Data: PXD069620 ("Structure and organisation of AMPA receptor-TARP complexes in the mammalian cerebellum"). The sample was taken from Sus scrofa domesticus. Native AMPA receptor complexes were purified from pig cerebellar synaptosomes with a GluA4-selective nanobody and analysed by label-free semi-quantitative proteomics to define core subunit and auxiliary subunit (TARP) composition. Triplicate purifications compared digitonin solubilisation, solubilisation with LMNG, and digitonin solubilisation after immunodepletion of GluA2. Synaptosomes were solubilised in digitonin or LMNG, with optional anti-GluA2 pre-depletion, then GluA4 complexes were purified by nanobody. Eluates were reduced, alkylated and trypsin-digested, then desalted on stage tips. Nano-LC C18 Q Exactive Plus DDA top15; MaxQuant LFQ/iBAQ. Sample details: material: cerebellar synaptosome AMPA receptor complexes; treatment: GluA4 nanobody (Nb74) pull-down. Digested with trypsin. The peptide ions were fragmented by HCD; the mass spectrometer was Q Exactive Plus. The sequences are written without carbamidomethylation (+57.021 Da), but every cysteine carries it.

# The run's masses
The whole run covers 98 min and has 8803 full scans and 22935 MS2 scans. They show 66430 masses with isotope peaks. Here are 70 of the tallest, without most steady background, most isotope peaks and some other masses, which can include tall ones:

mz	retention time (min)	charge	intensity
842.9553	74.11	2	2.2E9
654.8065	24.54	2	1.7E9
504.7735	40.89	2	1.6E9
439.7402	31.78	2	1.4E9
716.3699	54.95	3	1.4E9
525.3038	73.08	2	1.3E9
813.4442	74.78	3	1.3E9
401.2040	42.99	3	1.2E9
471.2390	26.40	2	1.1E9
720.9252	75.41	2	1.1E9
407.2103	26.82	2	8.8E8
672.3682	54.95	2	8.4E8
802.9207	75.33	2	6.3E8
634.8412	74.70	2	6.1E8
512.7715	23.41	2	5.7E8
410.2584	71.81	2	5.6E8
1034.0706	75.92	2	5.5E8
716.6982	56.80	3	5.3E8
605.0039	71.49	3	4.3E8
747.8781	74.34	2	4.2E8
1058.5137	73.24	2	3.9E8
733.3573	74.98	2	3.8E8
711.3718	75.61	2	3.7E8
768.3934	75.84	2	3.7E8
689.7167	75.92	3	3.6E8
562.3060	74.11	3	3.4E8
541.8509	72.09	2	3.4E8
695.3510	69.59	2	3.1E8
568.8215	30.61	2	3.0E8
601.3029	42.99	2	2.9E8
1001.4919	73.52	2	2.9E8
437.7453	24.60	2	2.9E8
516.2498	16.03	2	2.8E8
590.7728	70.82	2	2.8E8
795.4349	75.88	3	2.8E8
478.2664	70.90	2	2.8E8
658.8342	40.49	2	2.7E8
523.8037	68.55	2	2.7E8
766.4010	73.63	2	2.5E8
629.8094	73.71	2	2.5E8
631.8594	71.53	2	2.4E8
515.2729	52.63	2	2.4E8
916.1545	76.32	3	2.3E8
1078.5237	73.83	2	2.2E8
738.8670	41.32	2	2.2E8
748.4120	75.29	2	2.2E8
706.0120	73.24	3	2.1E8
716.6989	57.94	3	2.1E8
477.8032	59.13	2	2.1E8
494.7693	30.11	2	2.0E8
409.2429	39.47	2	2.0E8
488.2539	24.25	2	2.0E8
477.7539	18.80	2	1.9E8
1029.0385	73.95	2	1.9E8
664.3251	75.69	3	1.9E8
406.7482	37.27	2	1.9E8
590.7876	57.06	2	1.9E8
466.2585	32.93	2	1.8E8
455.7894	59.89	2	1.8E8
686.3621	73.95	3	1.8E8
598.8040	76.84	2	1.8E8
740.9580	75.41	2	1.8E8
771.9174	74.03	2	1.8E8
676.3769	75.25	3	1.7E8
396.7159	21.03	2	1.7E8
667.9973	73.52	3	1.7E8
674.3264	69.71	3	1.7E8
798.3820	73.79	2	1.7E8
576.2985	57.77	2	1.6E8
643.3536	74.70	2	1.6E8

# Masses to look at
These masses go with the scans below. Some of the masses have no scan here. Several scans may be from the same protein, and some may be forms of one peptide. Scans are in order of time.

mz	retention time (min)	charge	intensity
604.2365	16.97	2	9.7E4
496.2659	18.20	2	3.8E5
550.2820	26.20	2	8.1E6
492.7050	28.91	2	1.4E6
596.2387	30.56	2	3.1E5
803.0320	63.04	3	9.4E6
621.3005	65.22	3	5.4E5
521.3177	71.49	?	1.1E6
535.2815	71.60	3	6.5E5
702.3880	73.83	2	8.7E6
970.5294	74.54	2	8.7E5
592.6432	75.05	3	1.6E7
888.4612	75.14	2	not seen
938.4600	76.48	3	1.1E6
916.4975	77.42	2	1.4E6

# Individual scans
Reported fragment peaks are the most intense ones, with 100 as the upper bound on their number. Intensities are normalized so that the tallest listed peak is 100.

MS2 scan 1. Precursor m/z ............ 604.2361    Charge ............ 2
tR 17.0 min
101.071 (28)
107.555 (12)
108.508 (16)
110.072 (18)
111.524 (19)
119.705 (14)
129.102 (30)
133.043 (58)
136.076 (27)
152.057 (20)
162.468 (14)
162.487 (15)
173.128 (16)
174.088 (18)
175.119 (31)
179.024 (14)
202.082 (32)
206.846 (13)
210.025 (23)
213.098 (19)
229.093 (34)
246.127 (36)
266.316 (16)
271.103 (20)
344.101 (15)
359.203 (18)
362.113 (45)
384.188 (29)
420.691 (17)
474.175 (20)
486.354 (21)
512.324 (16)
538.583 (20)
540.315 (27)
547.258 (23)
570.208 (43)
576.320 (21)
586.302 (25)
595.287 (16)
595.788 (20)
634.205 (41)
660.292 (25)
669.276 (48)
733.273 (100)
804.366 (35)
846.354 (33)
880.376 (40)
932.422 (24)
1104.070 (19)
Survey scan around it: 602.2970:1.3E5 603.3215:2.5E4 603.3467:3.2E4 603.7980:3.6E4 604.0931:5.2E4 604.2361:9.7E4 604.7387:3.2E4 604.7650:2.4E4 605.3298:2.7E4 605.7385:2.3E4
First choice: NSCIVCNM(ox)GH
Estimated probability: 98%
Protein: Adenosylhomocysteinase (AHCYL1, A0A4X1TEF2)
Peak assignments: y2 at 213.098, y4 at 474.175, y5 at 634.205, y6 at 733.273, y7 at 846.354, b2 at 202.082, b3 at 362.113, y5-CH4SO at 570.208, y6-CH4SO at 669.276, b3-H2O at 344.101, a2 at 174.088, imm H at 110.072, imm C(cam) at 133.043

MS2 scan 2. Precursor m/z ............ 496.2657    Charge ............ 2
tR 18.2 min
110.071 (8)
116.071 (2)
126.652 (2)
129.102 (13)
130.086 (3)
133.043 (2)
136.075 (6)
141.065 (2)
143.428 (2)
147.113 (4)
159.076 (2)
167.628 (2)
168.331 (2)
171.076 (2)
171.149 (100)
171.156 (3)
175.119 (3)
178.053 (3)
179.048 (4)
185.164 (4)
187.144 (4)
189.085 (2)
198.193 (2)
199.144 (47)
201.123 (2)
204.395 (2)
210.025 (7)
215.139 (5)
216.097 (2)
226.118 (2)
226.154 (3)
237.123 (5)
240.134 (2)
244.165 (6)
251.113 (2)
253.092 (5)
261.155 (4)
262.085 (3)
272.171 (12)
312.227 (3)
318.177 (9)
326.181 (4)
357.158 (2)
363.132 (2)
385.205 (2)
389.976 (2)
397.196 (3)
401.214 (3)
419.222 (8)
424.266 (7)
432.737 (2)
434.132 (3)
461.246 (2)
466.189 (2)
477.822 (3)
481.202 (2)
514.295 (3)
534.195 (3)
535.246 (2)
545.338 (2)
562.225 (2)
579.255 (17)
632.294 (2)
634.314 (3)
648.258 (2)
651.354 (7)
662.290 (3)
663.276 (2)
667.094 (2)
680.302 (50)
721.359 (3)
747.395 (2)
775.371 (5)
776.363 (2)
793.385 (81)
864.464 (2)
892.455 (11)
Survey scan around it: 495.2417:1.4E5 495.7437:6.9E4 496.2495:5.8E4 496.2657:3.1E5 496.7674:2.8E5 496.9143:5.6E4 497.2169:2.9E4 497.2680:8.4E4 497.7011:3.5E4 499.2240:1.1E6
First choice: VVITCTGNK
Estimated probability: 99%
Protein: Adenosylhomocysteinase (AHCYL1, A0A4X1TEF2)
Peak assignments: y1 at 147.113, y2 at 261.155, y3 at 318.177, y4 at 419.222, y5 at 579.255, y6 at 680.302, y7 at 793.385, y7 2+ at 397.196, y8 at 892.455, b2 at 199.144, b3 at 312.227, y1-H2O at 129.102, y1-NH3 at 130.086, y4-H2O at 401.214, y5-NH3 at 562.225, y6-H2O at 662.290, y6-NH3 at 663.276, y7-H2O at 775.371, y7-NH3 at 776.363, a2 at 171.149, int. TG-H2O at 141.065, int. TG at 159.076, int. IT-CO at 187.144, int. IT at 215.139, int. TC at 262.085, int. TCT at 363.132, imm C(cam) at 133.043

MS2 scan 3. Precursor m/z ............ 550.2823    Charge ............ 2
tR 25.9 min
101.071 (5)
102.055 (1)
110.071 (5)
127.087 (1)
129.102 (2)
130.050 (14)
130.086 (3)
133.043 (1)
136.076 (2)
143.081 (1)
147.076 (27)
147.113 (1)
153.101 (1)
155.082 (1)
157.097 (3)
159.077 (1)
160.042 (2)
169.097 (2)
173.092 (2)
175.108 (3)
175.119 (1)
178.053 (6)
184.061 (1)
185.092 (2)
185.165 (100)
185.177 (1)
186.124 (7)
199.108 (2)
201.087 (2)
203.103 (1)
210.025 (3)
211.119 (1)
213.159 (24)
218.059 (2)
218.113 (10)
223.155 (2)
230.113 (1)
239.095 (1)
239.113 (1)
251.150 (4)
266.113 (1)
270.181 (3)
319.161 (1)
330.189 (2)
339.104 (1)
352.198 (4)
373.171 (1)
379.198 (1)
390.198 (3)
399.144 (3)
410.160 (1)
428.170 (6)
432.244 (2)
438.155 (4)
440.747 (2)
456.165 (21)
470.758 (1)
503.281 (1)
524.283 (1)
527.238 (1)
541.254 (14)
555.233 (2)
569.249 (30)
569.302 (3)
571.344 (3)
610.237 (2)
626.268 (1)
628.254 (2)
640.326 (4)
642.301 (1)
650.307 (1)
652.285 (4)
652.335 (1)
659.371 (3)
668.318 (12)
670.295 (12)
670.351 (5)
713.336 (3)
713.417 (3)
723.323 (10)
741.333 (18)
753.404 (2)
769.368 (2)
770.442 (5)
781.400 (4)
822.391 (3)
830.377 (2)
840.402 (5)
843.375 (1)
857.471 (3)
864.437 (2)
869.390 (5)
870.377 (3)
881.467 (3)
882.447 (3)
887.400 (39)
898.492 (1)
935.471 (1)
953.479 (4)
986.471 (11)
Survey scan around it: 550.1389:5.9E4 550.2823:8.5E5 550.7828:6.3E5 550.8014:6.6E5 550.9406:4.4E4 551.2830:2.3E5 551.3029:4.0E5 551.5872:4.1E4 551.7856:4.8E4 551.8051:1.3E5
First choice: IVGCTHITAQ
Estimated probability: 99%
Protein: Adenosylhomocysteinase (AHCYL1, A0A4X1TEF2)
Peak assignments: y1 at 147.076, y2 at 218.113, y3 at 319.161, y4 at 432.244, y5 at 569.302, y6 at 670.351, y7 at 830.377, y8 at 887.400, y9 at 986.471, b2 at 213.159, b3 at 270.181, b6 at 668.318, b7 at 781.400, b8 at 882.447, b9 at 953.479, y1-NH3 at 130.050, y2-NH3 at 201.087, y6-H2O at 652.335, y8-H2O at 869.390, y8-NH3 at 870.377, b6-H2O at 650.307, b8-H2O at 864.437, b9-H2O at 935.471, a2 at 185.165, a6 at 640.326, a7 at 753.404, int. VG-CO at 129.102, int. TA-H2O at 155.082, int. VG at 157.097, int. TA at 173.092, int. TH-CO at 211.119, int. GC at 218.059, int. HI-CO at 223.155, int. TH at 239.113, int. HI at 251.150, int. THI at 352.198, int. CTH at 399.144, int. GCTH at 456.165, imm Q at 101.071, imm H at 110.071, imm C(cam) at 133.043

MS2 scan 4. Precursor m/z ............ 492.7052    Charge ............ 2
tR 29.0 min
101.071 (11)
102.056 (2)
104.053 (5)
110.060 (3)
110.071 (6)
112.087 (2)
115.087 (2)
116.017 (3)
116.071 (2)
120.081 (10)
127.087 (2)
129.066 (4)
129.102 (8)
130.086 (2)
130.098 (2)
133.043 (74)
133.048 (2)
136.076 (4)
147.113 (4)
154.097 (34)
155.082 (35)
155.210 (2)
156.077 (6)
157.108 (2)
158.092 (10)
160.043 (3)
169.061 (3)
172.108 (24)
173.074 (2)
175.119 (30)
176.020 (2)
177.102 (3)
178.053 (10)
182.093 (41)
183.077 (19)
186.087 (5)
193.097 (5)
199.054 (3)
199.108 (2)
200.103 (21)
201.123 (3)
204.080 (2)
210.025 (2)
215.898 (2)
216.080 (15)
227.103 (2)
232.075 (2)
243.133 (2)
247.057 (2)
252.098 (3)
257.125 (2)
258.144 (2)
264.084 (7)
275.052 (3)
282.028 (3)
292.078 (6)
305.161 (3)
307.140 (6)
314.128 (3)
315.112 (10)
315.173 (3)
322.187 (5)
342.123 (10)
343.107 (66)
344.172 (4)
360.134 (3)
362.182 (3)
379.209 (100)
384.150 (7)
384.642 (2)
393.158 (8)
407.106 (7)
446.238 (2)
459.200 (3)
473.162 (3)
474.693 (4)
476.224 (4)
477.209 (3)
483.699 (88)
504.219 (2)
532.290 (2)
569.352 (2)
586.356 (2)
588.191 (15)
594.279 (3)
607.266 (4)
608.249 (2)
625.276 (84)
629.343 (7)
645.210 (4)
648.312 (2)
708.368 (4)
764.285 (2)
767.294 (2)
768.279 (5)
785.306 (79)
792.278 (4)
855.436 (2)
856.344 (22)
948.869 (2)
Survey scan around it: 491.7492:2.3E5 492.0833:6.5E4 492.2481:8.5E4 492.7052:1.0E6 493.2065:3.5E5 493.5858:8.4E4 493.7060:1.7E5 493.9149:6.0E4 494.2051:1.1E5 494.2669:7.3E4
First choice: QACMDGFR
Estimated probability: 99%
Protein: Adenosylhomocysteinase (AHCYL1, A0A4X1TEF2)
Peak assignments: y1 at 175.119, y2 at 322.187, y3 at 379.209, y5 at 625.276, y6 at 785.306, y6 2+ at 393.158, y7 at 856.344, b2 at 200.103, b3 at 360.134, y1-H2O at 157.108, y1-NH3 at 158.092, y2-NH3 at 305.161, y3-NH3 at 362.182, y4-H2O at 476.224, y4-NH3 at 477.209, y5-H2O at 607.266, y5-NH3 at 608.249, y6-H2O at 767.294, y6-NH3 at 768.279, y6-H2O 2+ at 384.150, y6-NH3 2+ at 384.642, b2-H2O at 182.093, b2-NH3 at 183.077, b3-H2O at 342.123, b3-NH3 at 343.107, b4-H2O at 473.162, b5-H2O at 588.191, b6-H2O at 645.210, b7-H2O at 792.278, a1 at 101.071, a2 at 172.108, parent-H2O 2+ at 483.699, int. AC-CO at 204.080, int. AC at 232.075, int. CM-CO at 264.084, int. CM at 292.078, int. CMD at 407.106, imm M at 104.053, imm R-NH3 at 112.087, imm F at 120.081, imm C(cam) at 133.043

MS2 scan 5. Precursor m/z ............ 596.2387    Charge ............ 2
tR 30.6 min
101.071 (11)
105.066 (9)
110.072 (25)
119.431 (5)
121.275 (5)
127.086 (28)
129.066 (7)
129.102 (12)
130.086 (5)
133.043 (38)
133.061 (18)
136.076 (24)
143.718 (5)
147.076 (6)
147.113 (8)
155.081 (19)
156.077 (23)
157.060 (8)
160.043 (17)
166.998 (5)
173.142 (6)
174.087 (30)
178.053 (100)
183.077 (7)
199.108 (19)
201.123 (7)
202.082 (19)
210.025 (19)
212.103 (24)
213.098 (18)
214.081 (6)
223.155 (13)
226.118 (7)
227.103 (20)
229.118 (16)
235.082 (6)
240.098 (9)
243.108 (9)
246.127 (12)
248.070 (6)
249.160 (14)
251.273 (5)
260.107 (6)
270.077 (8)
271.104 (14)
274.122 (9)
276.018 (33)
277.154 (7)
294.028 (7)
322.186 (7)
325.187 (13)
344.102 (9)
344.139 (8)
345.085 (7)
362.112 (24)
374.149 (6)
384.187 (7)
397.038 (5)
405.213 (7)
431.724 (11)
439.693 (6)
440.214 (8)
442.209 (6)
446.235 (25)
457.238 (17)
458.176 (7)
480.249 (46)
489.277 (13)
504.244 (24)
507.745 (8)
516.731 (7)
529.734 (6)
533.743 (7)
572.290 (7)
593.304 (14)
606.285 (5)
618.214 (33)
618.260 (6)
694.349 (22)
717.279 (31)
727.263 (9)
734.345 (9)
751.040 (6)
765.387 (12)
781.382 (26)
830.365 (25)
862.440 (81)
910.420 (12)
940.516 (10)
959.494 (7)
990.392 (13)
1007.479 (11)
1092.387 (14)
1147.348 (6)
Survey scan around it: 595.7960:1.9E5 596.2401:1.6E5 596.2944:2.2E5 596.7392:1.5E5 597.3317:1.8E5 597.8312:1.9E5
Against scan 1, this peptide measures about 15.99 Da lighter. Shared peaks include scan 1's b2, b3 and y2. Moved by the same mass: that scan's y5 to 618.214, y6 to 717.279, y7 to 830.365.
First choice: NSCIVCNMGH
Estimated probability: 99%
Protein: Adenosylhomocysteinase (AHCYL1, A0A4X1TEF2)
Peak assignments: y1 at 156.077, y2 at 213.098, y3 at 344.139, y5 at 618.214, y6 at 717.279, y7 at 830.365, y8 at 990.392, b2 at 202.082, b3 at 362.112, b3-H2O at 344.102, b3-NH3 at 345.085, a2 at 174.087, imm H at 110.072, imm C(cam) at 133.043

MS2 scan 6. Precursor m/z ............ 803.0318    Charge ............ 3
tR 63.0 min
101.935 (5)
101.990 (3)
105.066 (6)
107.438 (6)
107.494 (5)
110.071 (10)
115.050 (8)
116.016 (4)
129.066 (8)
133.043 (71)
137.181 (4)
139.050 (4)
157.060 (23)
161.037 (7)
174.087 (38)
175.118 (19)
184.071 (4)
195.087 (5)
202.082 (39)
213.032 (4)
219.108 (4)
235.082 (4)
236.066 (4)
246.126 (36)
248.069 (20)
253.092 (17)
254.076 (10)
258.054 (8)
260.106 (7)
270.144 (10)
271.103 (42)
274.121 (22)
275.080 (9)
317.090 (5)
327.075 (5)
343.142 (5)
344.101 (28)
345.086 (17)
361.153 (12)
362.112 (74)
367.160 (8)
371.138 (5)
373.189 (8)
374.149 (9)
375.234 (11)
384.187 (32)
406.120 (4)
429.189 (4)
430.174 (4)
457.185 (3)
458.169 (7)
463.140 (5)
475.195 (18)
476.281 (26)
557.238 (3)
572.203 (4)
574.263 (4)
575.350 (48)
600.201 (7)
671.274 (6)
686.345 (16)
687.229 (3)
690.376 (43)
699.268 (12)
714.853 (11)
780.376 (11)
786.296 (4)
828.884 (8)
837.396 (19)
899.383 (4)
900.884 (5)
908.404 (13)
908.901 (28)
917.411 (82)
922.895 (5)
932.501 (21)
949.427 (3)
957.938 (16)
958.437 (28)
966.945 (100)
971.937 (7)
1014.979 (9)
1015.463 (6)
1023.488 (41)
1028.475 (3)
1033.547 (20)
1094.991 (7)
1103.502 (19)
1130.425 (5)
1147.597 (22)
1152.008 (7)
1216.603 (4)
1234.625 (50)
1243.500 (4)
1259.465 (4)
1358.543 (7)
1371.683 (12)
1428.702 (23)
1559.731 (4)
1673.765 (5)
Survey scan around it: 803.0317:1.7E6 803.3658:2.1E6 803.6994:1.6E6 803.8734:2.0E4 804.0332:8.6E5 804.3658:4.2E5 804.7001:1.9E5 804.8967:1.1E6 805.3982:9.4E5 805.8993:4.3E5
Relative to scan 5, the neutral mass is about 1215.61 Da heavier. Recurring here: scan 5's b2 and b3. Moved by the same mass: that scan's y1 to 1371.683 (y12 here), y2 to 1428.702 (y13 here), y3 to 1559.731 (y14 here).
First choice: NSCIVCNMGHSNTEIDVTSLR
Estimated probability: 99%
Protein: Adenosylhomocysteinase (AHCYL1, A0A4X1TEF2)
Peak assignments: y1 at 175.118, y3 at 375.234, y4 at 476.281, y5 at 575.350, y6 at 690.376, y8 at 932.501, y9 at 1033.547, y10 at 1147.597, y11 at 1234.625, y12 at 1371.683, y12 2+ at 686.345, y13 at 1428.702, y13 2+ at 714.853, y14 at 1559.731, y14 2+ at 780.376, y15 2+ at 837.396, y16 2+ at 917.411, y17 2+ at 966.945, y18 2+ at 1023.488, y19 2+ at 1103.502, b2 at 202.082, b3 at 362.112, b4 at 475.195, b5 at 574.263, y11-H2O at 1216.603, y15-NH3 2+ at 828.884, y16-H2O 2+ at 908.404, y16-NH3 2+ at 908.901, y17-H2O 2+ at 957.938, y17-NH3 2+ at 958.437, y18-NH3 2+ at 1014.979, y19-NH3 2+ at 1094.991, b2-H2O at 184.071, b3-H2O at 344.101, b3-NH3 at 345.086, b4-H2O at 457.185, b4-NH3 at 458.169, b5-NH3 at 557.238, a2 at 174.087, int. GH at 195.087, int. CI-CO at 246.126, int. SC at 248.069, int. VC at 260.106, int. CI at 274.121, int. CN at 275.080, int. SCI-H2O at 343.142, int. SCI at 361.153, int. CIV at 373.189, int. VCN at 374.149, int. CNM at 406.120, int. CNMG at 463.140, imm H at 110.071, imm C(cam) at 133.043

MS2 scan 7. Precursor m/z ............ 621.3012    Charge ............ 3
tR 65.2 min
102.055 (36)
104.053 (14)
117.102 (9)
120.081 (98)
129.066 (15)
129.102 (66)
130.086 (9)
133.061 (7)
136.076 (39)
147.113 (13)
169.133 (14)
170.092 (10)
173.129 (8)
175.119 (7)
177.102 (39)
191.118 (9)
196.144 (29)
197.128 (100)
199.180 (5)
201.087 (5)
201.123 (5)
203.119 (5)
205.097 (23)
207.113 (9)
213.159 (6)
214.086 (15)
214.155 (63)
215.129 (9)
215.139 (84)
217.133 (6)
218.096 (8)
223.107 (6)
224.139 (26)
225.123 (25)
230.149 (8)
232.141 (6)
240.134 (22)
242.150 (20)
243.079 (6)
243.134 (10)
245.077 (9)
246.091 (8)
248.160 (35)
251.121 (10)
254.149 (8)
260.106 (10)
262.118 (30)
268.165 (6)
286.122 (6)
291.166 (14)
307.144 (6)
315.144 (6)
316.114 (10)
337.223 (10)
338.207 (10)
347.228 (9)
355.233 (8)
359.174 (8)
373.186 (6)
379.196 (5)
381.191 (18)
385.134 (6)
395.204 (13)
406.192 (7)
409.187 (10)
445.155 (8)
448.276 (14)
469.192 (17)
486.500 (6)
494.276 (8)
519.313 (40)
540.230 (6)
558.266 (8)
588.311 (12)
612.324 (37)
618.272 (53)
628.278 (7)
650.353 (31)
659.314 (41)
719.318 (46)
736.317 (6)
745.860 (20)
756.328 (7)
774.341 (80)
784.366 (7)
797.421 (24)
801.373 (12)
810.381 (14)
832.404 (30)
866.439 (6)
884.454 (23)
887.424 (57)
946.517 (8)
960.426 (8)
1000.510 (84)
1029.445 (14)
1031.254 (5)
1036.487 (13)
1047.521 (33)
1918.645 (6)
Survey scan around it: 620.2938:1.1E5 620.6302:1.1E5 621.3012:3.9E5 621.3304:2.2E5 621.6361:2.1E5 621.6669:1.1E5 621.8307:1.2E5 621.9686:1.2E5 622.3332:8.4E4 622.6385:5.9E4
First choice: EIEDAEKYSFMATVTK
Estimated probability: 99%
Protein: Adenosylhomocysteinase (AHCYL1, A0A4X1TEF2)
Peak assignments: y1 at 147.113, y2 at 248.160, y3 at 347.228, y4 at 448.276, y5 at 519.313, y6 at 650.353, y7 at 797.421, y8 at 884.454, y9 at 1047.521, y10 2+ at 588.311, y13 2+ at 745.860, y14 2+ at 810.381, b2 at 243.134, y1-H2O at 129.102, y1-NH3 at 130.086, y2-H2O at 230.149, y8-H2O at 866.439, y14-H2O 2+ at 801.373, b2-H2O at 225.123, b4-H2O at 469.192, b5-H2O at 540.230, b8-H2O at 960.426, a1 at 102.055, a2 at 215.139, int. EDA at 316.114, int. KYS at 379.196, int. EDAE at 445.155, imm M at 104.053, imm F at 120.081, imm Y at 136.076

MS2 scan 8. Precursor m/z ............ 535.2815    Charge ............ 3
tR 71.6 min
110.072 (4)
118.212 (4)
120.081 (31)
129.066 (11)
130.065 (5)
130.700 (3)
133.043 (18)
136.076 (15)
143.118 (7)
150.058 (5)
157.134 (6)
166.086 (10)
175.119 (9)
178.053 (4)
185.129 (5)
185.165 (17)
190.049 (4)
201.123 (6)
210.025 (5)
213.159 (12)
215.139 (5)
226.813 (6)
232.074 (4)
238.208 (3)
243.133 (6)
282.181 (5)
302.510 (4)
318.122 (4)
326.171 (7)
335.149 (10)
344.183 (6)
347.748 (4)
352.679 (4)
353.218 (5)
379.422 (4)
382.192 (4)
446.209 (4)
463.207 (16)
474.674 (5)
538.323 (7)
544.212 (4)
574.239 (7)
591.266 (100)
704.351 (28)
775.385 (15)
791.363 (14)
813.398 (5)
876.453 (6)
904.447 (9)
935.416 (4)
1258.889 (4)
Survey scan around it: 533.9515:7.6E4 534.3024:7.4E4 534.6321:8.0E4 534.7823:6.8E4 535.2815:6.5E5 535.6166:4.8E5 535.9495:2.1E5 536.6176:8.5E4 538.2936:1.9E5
First choice: VLIETLCALGAQCR
Estimated probability: 99%
Protein: Adenosylhomocysteinase (AHCYL1, A0A4X1TEF2)
Peak assignments: y1 at 175.119, y2 at 335.149, y3 at 463.207, y5 at 591.266, y6 at 704.351, y6 2+ at 352.679, y7 at 775.385, y8 at 935.416, b2 at 213.159, y2-NH3 at 318.122, y5-NH3 at 574.239, b5-H2O at 538.323, a2 at 185.165, int. GA at 129.066, int. AL-CO at 157.134, int. AL at 185.129, int. TL at 215.139, int. CA at 232.074, int. IE at 243.133, int. IET-H2O at 326.171, int. IET at 344.183, int. TLCA at 446.209, imm C(cam) at 133.043

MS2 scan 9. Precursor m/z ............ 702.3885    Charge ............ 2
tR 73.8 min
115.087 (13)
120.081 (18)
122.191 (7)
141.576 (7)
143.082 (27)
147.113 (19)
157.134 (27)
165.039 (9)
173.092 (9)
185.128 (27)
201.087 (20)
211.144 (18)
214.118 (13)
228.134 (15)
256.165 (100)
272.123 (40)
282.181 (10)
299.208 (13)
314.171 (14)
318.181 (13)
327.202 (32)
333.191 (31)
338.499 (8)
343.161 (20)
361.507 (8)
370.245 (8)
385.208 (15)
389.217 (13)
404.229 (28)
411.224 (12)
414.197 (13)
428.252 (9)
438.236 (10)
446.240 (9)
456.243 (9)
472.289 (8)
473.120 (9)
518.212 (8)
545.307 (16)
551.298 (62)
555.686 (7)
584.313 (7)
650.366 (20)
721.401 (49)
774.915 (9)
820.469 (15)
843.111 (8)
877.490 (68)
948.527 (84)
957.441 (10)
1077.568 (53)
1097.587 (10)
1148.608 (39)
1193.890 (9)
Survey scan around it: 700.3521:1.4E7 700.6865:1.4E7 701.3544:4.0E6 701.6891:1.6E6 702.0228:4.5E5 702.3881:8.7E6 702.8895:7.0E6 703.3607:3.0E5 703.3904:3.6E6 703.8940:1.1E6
First choice: AALAEAGVAVFAWK
Estimated probability: 99%
Protein: Adenosylhomocysteinase (AHCYL1, A0A4X1TEF2)
Peak assignments: y1 at 147.113, y2 at 333.191, y3 at 404.229, y4 at 551.298, y5 at 650.366, y6 at 721.401, y7 at 820.469, y8 at 877.490, y9 at 948.527, y10 at 1077.568, y11 at 1148.608, b2 at 143.082, b3 at 256.165, b4 at 327.202, b5 at 456.243, b5-H2O at 438.236, a2 at 115.087, a4 at 299.208, a5 at 428.252, int. AL-CO at 157.134, int. AE-CO at 173.092, int. AL at 185.128, int. AE at 201.087, int. AGV at 228.134, int. AEA at 272.123, int. LAE at 314.171, int. AVF at 318.181, int. ALAE at 385.208, int. AVFA at 389.217, imm F at 120.081

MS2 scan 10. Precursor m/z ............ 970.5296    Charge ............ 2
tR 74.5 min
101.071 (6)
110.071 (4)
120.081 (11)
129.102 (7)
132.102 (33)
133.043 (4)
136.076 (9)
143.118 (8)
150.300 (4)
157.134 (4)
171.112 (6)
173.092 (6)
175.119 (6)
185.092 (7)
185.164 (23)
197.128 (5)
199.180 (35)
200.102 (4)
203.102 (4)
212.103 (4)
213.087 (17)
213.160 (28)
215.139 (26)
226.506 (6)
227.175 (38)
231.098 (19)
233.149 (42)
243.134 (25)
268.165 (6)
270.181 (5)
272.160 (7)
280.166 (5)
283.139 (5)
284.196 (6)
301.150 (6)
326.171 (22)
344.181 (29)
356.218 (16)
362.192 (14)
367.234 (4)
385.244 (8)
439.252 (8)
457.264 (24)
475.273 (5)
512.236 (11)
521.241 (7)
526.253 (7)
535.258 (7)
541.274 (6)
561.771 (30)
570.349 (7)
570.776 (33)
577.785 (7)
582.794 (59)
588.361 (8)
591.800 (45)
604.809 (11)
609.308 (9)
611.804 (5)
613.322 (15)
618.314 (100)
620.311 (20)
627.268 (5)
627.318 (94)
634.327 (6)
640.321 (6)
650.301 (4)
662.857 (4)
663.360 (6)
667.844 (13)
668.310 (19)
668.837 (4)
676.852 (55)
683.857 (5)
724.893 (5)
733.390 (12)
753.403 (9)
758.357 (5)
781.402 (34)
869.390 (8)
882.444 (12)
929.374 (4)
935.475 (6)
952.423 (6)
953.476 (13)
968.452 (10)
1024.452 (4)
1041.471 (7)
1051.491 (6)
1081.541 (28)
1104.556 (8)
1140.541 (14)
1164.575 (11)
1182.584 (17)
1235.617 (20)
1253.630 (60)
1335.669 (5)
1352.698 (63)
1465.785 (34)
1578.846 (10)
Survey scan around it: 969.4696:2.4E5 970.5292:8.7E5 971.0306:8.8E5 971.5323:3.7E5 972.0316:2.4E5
Relative to scan 3, the neutral mass is about 840.49 Da heavier. Recurring here: that scan's b2, b3, b6, b7, b8 and b9.
First choice: IVGCTHITAQTAVLIETL
Estimated probability: 99%
Protein: Adenosylhomocysteinase (AHCYL1, A0A4X1TEF2)
Peak assignments: y1 at 132.102, y2 at 233.149, y3 at 362.192, y4 at 475.273, y5 at 588.361, b2 at 213.160, b3 at 270.181, b6 at 668.310, b7 at 781.402, b8 at 882.444, b9 at 953.476, b10 at 1081.541, b10 2+ at 541.274, b11 at 1182.584, b11 2+ at 591.800, b12 at 1253.630, b12 2+ at 627.318, b13 at 1352.698, b13 2+ at 676.852, b14 at 1465.785, b14 2+ at 733.390, y2-H2O at 215.139, y3-H2O at 344.181, y4-H2O at 457.264, y5-H2O at 570.349, b6-H2O at 650.301, b9-H2O at 935.475, b11-H2O at 1164.575, b11-H2O 2+ at 582.794, b12-H2O at 1235.617, b12-H2O 2+ at 618.314, b13-NH3 at 1335.669, b13-H2O 2+ at 667.844, a2 at 185.164, a6 at 640.321, a7 at 753.403, int. AV-CO at 143.118, int. AV at 171.112, int. TA at 173.092, int. LI-CO at 199.180, int. AQ at 200.102, int. ET-CO at 203.102, int. ET-H2O at 213.087, int. LI at 227.175, int. ET at 231.098, int. IE at 243.134, int. TAV at 272.160, int. TAQ-H2O at 283.139, int. AVL at 284.196, int. TAQ at 301.150, int. LIE at 356.218, int. TAVL at 385.244, imm Q at 101.071, imm H at 110.071, imm C(cam) at 133.043

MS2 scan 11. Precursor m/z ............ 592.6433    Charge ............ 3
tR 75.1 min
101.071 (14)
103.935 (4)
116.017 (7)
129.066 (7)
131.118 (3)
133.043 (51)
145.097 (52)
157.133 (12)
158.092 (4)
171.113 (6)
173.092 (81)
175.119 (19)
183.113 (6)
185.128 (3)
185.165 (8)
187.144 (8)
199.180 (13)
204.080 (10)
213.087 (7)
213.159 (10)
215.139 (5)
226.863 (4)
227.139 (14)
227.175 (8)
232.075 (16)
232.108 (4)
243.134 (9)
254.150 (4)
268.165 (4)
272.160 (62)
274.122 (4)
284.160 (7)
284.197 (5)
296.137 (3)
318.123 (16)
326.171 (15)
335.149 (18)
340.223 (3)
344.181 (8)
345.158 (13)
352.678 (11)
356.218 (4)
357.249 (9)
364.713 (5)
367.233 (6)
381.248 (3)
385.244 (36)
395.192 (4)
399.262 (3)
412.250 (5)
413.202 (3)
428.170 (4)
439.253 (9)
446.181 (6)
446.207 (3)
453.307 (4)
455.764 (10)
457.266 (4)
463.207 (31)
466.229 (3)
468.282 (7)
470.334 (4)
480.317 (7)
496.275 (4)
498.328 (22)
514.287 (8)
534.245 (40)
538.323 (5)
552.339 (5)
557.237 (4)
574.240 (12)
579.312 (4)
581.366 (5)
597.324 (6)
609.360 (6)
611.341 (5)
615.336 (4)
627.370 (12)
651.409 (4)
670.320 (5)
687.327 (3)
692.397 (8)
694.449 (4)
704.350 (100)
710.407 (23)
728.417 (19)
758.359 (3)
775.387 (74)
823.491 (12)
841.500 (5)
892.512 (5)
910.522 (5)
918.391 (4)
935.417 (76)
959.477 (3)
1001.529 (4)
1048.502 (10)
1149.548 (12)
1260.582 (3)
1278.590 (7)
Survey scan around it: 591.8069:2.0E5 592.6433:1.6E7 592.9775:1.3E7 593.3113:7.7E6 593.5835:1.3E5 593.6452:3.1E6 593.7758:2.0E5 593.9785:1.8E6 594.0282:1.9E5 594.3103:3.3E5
Against scan 8, this peptide measures about 172.09 Da heavier. Recurring here: scan 8's y1, y2, y3, y6, y6 2+, y7 and y8. Shifted by that mass: scan 8's b2 to 385.244 (b4 here).
First choice: TAVLIETLCALGAQCR
Estimated probability: 99%
Protein: Adenosylhomocysteinase (AHCYL1, A0A4X1TEF2)
Peak assignments: y1 at 175.119, y2 at 335.149, y3 at 463.207, y3 2+ at 232.108, y4 at 534.245, y5 2+ at 296.137, y6 at 704.350, y6 2+ at 352.678, y7 at 775.387, y8 at 935.417, y9 at 1048.502, y10 at 1149.548, y11 at 1278.590, b2 at 173.092, b3 at 272.160, b4 at 385.244, b5 at 498.328, b6 at 627.370, b7 at 728.417, b8 at 841.500, b9 at 1001.529, y1-NH3 at 158.092, y2-NH3 at 318.123, y3-NH3 at 446.181, y5-NH3 at 574.240, y6-NH3 at 687.327, y7-NH3 at 758.359, y8-NH3 at 918.391, y11-H2O at 1260.582, b3-H2O at 254.150, b4-H2O at 367.233, b5-H2O at 480.317, b6-H2O at 609.360, b7-H2O at 710.407, b8-H2O at 823.491, a2 at 145.097, a4 at 357.249, a5 at 470.334, int. GA at 129.066, int. AL-CO at 157.133, int. AV at 171.113, int. AL at 185.128, int. VL-CO at 185.165, int. TL-CO at 187.144, int. LI-CO at 199.180, int. CA-CO at 204.080, int. VL at 213.159, int. TL at 215.139, int. LI at 227.175, int. CA at 232.075, int. IE at 243.134, int. LC at 274.122, int. AVL at 284.197, int. IET-H2O at 326.171, int. IET at 344.181, int. LCA at 345.158, int. LIE at 356.218, int. TLCA at 446.207, int. LIET at 457.266, imm Q at 101.071, imm C(cam) at 133.043

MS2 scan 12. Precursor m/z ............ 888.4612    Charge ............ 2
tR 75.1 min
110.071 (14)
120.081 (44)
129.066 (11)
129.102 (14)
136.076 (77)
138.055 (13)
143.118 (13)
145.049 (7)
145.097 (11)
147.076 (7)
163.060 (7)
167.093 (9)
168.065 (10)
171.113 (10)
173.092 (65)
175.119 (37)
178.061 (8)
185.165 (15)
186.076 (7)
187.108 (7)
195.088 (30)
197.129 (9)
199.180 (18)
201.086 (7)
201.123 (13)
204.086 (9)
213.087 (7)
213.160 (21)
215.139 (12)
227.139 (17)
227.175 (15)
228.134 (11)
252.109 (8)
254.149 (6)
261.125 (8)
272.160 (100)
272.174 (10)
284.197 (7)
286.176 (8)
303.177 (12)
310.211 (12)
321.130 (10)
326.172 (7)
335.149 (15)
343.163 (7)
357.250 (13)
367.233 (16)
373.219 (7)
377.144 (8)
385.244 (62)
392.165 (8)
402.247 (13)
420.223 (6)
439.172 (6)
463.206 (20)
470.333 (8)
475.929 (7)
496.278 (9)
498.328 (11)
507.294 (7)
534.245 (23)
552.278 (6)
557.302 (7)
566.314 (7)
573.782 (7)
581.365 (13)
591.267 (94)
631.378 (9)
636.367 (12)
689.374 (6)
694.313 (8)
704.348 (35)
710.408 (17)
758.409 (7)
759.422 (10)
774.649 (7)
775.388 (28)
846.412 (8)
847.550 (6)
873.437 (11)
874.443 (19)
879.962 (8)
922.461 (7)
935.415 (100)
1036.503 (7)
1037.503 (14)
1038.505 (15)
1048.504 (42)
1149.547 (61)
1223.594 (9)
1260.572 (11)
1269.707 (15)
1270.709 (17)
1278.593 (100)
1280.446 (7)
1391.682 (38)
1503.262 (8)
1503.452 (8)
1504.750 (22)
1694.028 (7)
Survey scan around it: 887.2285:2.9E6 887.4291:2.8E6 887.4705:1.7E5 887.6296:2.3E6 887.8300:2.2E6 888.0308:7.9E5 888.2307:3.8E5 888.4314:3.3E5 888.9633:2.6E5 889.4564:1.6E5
Same neutral mass as scan 11, in a different charge state and at about the same time. Shared peaks include scan 11's y3, y4, y6, y7, y8, y9, y10 and y11.
First choice: TAVLIETLCALGAQCR
Estimated probability: 99%
Protein: Adenosylhomocysteinase (AHCYL1, A0A4X1TEF2)
Peak assignments: y1 at 175.119, y2 at 335.149, y3 at 463.206, y4 at 534.245, y5 at 591.267, y6 at 704.348, y7 at 775.388, y8 at 935.415, y9 at 1048.504, y10 at 1149.547, y11 at 1278.593, y12 at 1391.682, y13 at 1504.750, b2 at 173.092, b3 at 272.160, b4 at 385.244, b5 at 498.328, y11-H2O at 1260.572, b3-H2O at 254.149, b4-H2O at 367.233, b7-H2O at 710.408, a2 at 145.097, a4 at 357.250, a5 at 470.333, int. GA at 129.066, int. AV-CO at 143.118, int. AV at 171.113, int. VL-CO at 185.165, int. TL-H2O at 197.129, int. LI-CO at 199.180, int. VL at 213.160, int. TL at 215.139, int. LI at 227.175, int. AVL at 284.197

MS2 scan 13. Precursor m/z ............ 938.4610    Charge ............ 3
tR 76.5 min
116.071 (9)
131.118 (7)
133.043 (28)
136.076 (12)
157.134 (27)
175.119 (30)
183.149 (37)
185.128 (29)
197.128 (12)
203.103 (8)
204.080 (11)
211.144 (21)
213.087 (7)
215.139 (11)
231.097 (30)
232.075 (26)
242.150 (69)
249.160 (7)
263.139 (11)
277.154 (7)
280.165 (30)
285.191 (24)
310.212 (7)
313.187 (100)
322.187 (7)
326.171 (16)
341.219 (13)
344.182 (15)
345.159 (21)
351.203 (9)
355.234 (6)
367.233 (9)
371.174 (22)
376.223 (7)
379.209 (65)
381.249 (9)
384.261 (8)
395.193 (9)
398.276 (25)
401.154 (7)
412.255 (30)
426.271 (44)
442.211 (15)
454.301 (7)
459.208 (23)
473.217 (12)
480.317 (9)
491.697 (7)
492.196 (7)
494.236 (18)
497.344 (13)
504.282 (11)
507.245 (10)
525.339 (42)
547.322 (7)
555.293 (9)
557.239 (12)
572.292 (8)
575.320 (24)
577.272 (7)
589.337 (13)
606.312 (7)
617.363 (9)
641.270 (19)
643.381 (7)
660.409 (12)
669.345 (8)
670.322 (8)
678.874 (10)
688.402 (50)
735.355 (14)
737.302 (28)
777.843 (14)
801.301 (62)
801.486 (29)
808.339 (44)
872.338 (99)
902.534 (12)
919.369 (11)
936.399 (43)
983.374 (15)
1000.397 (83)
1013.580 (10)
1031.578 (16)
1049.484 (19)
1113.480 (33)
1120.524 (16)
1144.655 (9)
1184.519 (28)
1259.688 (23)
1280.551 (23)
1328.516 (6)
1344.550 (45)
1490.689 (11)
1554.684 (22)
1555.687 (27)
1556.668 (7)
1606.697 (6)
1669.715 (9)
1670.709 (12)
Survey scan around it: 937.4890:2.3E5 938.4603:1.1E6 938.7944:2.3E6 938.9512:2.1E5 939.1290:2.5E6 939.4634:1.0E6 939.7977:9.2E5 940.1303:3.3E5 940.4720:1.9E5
Compared with scan 4, the neutral mass is about 1828.97 Da heavier. The peaks in common include scan 4's y1, y2 and y3.
First choice: ALGAIVYITEIDPICALQACM(ox)DGFR
Estimated probability: 99%
Protein: Adenosylhomocysteinase (AHCYL1, A0A4X1TEF2)
Peak assignments: y1 at 175.119, y2 at 322.187, y3 at 379.209, y4 at 494.236, y5 at 641.270, y6 at 801.301, y6 2+ at 401.154, y7 at 872.338, y8 at 1000.397, y9 at 1113.480, y9 2+ at 557.239, y10 at 1184.519, y11 at 1344.550, y13 at 1554.684, y13 2+ at 777.843, y14 at 1669.715, b2 at 185.128, b3 at 242.150, b4 at 313.187, b5 at 426.271, b6 at 525.339, b7 at 688.402, b8 at 801.486, b9 at 902.534, b10 at 1031.578, b11 at 1144.655, b12 at 1259.688, y5-CH4SO at 577.272, y6-CH4SO at 737.302, y7-CH4SO at 808.339, y8-CH4SO at 936.399, y8-NH3 at 983.374, y8-H2O 2+ at 491.697, y9-CH4SO at 1049.484, y10-CH4SO at 1120.524, y11-CH4SO at 1280.551, y13-CH4SO at 1490.689, a2 at 157.134, a4 at 285.191, a5 at 398.276, a6 at 497.344, a7 at 660.409, int. PI-CO at 183.149, int. IT-H2O at 197.128, int. TE-CO at 203.103, int. CA-CO at 204.080, int. PI at 211.144, int. DP at 213.087, int. IT at 215.139, int. TE at 231.097, int. CA at 232.075, int. YI-CO at 249.160, int. VY at 263.139, int. YI at 277.154, int. IDP at 326.171, int. GAIV at 341.219, int. ITE at 344.182, int. ICA at 345.159, int. LGAI at 355.234, int. PIC at 371.174, int. IVY at 376.223, int. PICA at 442.211, int. TEID at 459.208, int. CALQ at 473.217, int. YITE at 507.245, int. PICAL at 555.293, imm C(cam) at 133.043, imm Y at 136.076, y8-H2O 2+ isotope at 492.196, y13 isotope at 1555.687, y14 isotope at 1670.709

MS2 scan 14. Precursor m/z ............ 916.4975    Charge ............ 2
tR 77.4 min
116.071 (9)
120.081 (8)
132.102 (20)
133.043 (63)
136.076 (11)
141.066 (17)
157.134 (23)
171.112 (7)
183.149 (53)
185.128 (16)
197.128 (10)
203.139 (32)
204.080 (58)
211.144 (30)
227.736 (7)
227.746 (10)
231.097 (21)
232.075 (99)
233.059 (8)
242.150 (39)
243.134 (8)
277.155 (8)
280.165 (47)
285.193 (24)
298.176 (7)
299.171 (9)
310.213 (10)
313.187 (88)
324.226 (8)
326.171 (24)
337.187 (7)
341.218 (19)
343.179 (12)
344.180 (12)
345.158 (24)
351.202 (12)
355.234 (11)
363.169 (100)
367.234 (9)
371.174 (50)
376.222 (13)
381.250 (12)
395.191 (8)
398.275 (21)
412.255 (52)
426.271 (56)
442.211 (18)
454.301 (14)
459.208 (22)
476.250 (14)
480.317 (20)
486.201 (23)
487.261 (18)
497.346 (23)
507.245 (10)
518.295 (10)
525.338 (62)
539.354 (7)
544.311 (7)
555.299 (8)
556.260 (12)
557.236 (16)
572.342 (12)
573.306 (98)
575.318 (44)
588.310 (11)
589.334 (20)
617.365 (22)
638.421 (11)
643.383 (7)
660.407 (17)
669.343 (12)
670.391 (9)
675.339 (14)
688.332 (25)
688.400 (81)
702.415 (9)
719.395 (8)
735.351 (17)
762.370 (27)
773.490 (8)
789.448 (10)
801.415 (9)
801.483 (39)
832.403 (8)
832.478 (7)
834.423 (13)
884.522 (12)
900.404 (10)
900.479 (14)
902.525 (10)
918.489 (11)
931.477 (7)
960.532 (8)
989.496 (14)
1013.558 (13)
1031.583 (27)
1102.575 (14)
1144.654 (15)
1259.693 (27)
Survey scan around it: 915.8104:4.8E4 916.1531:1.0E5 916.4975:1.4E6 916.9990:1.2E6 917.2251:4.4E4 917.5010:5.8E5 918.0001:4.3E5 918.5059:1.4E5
Relative to scan 13, the neutral mass is about 981.38 Da lighter. Recurring here: that scan's b5, b6, b7, b8, b9, b10, b11 and b12. Shifted by that mass: scan 13's y9 to 132.102 (y1 here), y10 to 203.139 (y2 here), y11 to 363.169 (y3 here), y13 to 573.306 (y5 here), y14 to 688.332 (y6 here).
First choice: ALGAIVYITEIDPICAL
Estimated probability: 99%
Protein: Adenosylhomocysteinase (AHCYL1, A0A4X1TEF2)
Peak assignments: y1 at 132.102, y2 at 203.139, y3 at 363.169, y4 at 476.250, y5 at 573.306, y6 at 688.332, y7 at 801.415, b2 at 185.128, b3 at 242.150, b4 at 313.187, b5 at 426.271, b6 at 525.338, b7 at 688.400, b8 at 801.483, b9 at 902.525, b10 at 1031.583, b11 at 1144.654, b12 at 1259.693, y3-H2O at 345.158, b7-H2O at 670.391, b9-H2O at 884.522, b10-H2O at 1013.558, a2 at 157.134, a4 at 285.193, a5 at 398.275, a6 at 497.346, a7 at 660.407, a8 at 773.490, int. IDP at 326.171, int. GAIV at 341.218, int. ITE at 344.180, int. LGAI at 355.234, int. PIC at 371.174, int. IVY at 376.222, int. PICA at 442.211, int. TEID at 459.208, int. DPIC at 486.201, int. YITE at 507.245, imm C(cam) at 133.043, imm Y at 136.076

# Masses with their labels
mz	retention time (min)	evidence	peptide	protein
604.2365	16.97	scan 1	NSCIVCNM(ox)GH	AHCYL1
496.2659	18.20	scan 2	VVITCTGNK	AHCYL1
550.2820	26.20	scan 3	IVGCTHITAQ	AHCYL1
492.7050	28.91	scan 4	QACMDGFR	AHCYL1
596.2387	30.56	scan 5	NSCIVCNMGH	AHCYL1
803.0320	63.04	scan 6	NSCIVCNMGHSNTEIDVTSLR	AHCYL1
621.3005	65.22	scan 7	EIEDAEKYSFMATVTK	AHCYL1
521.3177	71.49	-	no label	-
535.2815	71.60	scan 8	VLIETLCALGAQCR	AHCYL1
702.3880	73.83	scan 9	AALAEAGVAVFAWK	AHCYL1
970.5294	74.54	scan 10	IVGCTHITAQTAVLIETL	AHCYL1
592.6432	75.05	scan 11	TAVLIETLCALGAQCR	AHCYL1
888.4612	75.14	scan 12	TAVLIETLCALGAQCR	AHCYL1
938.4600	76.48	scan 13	ALGAIVYITEIDPICALQACM(ox)DGFR	AHCYL1
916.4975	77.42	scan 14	ALGAIVYITEIDPICAL	AHCYL1

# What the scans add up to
- Scans 1, 2, 3, 4, 5, 6, 7, 8, 9, 10, 11, 12, 13 and 14: 12 peptides of Adenosylhomocysteinase (AHCYL1, A0A4X1TEF2). These scans cover residues 21-36, 148-173, 188-201, 332-356, 369-377 and 390-410 of its 530 residues.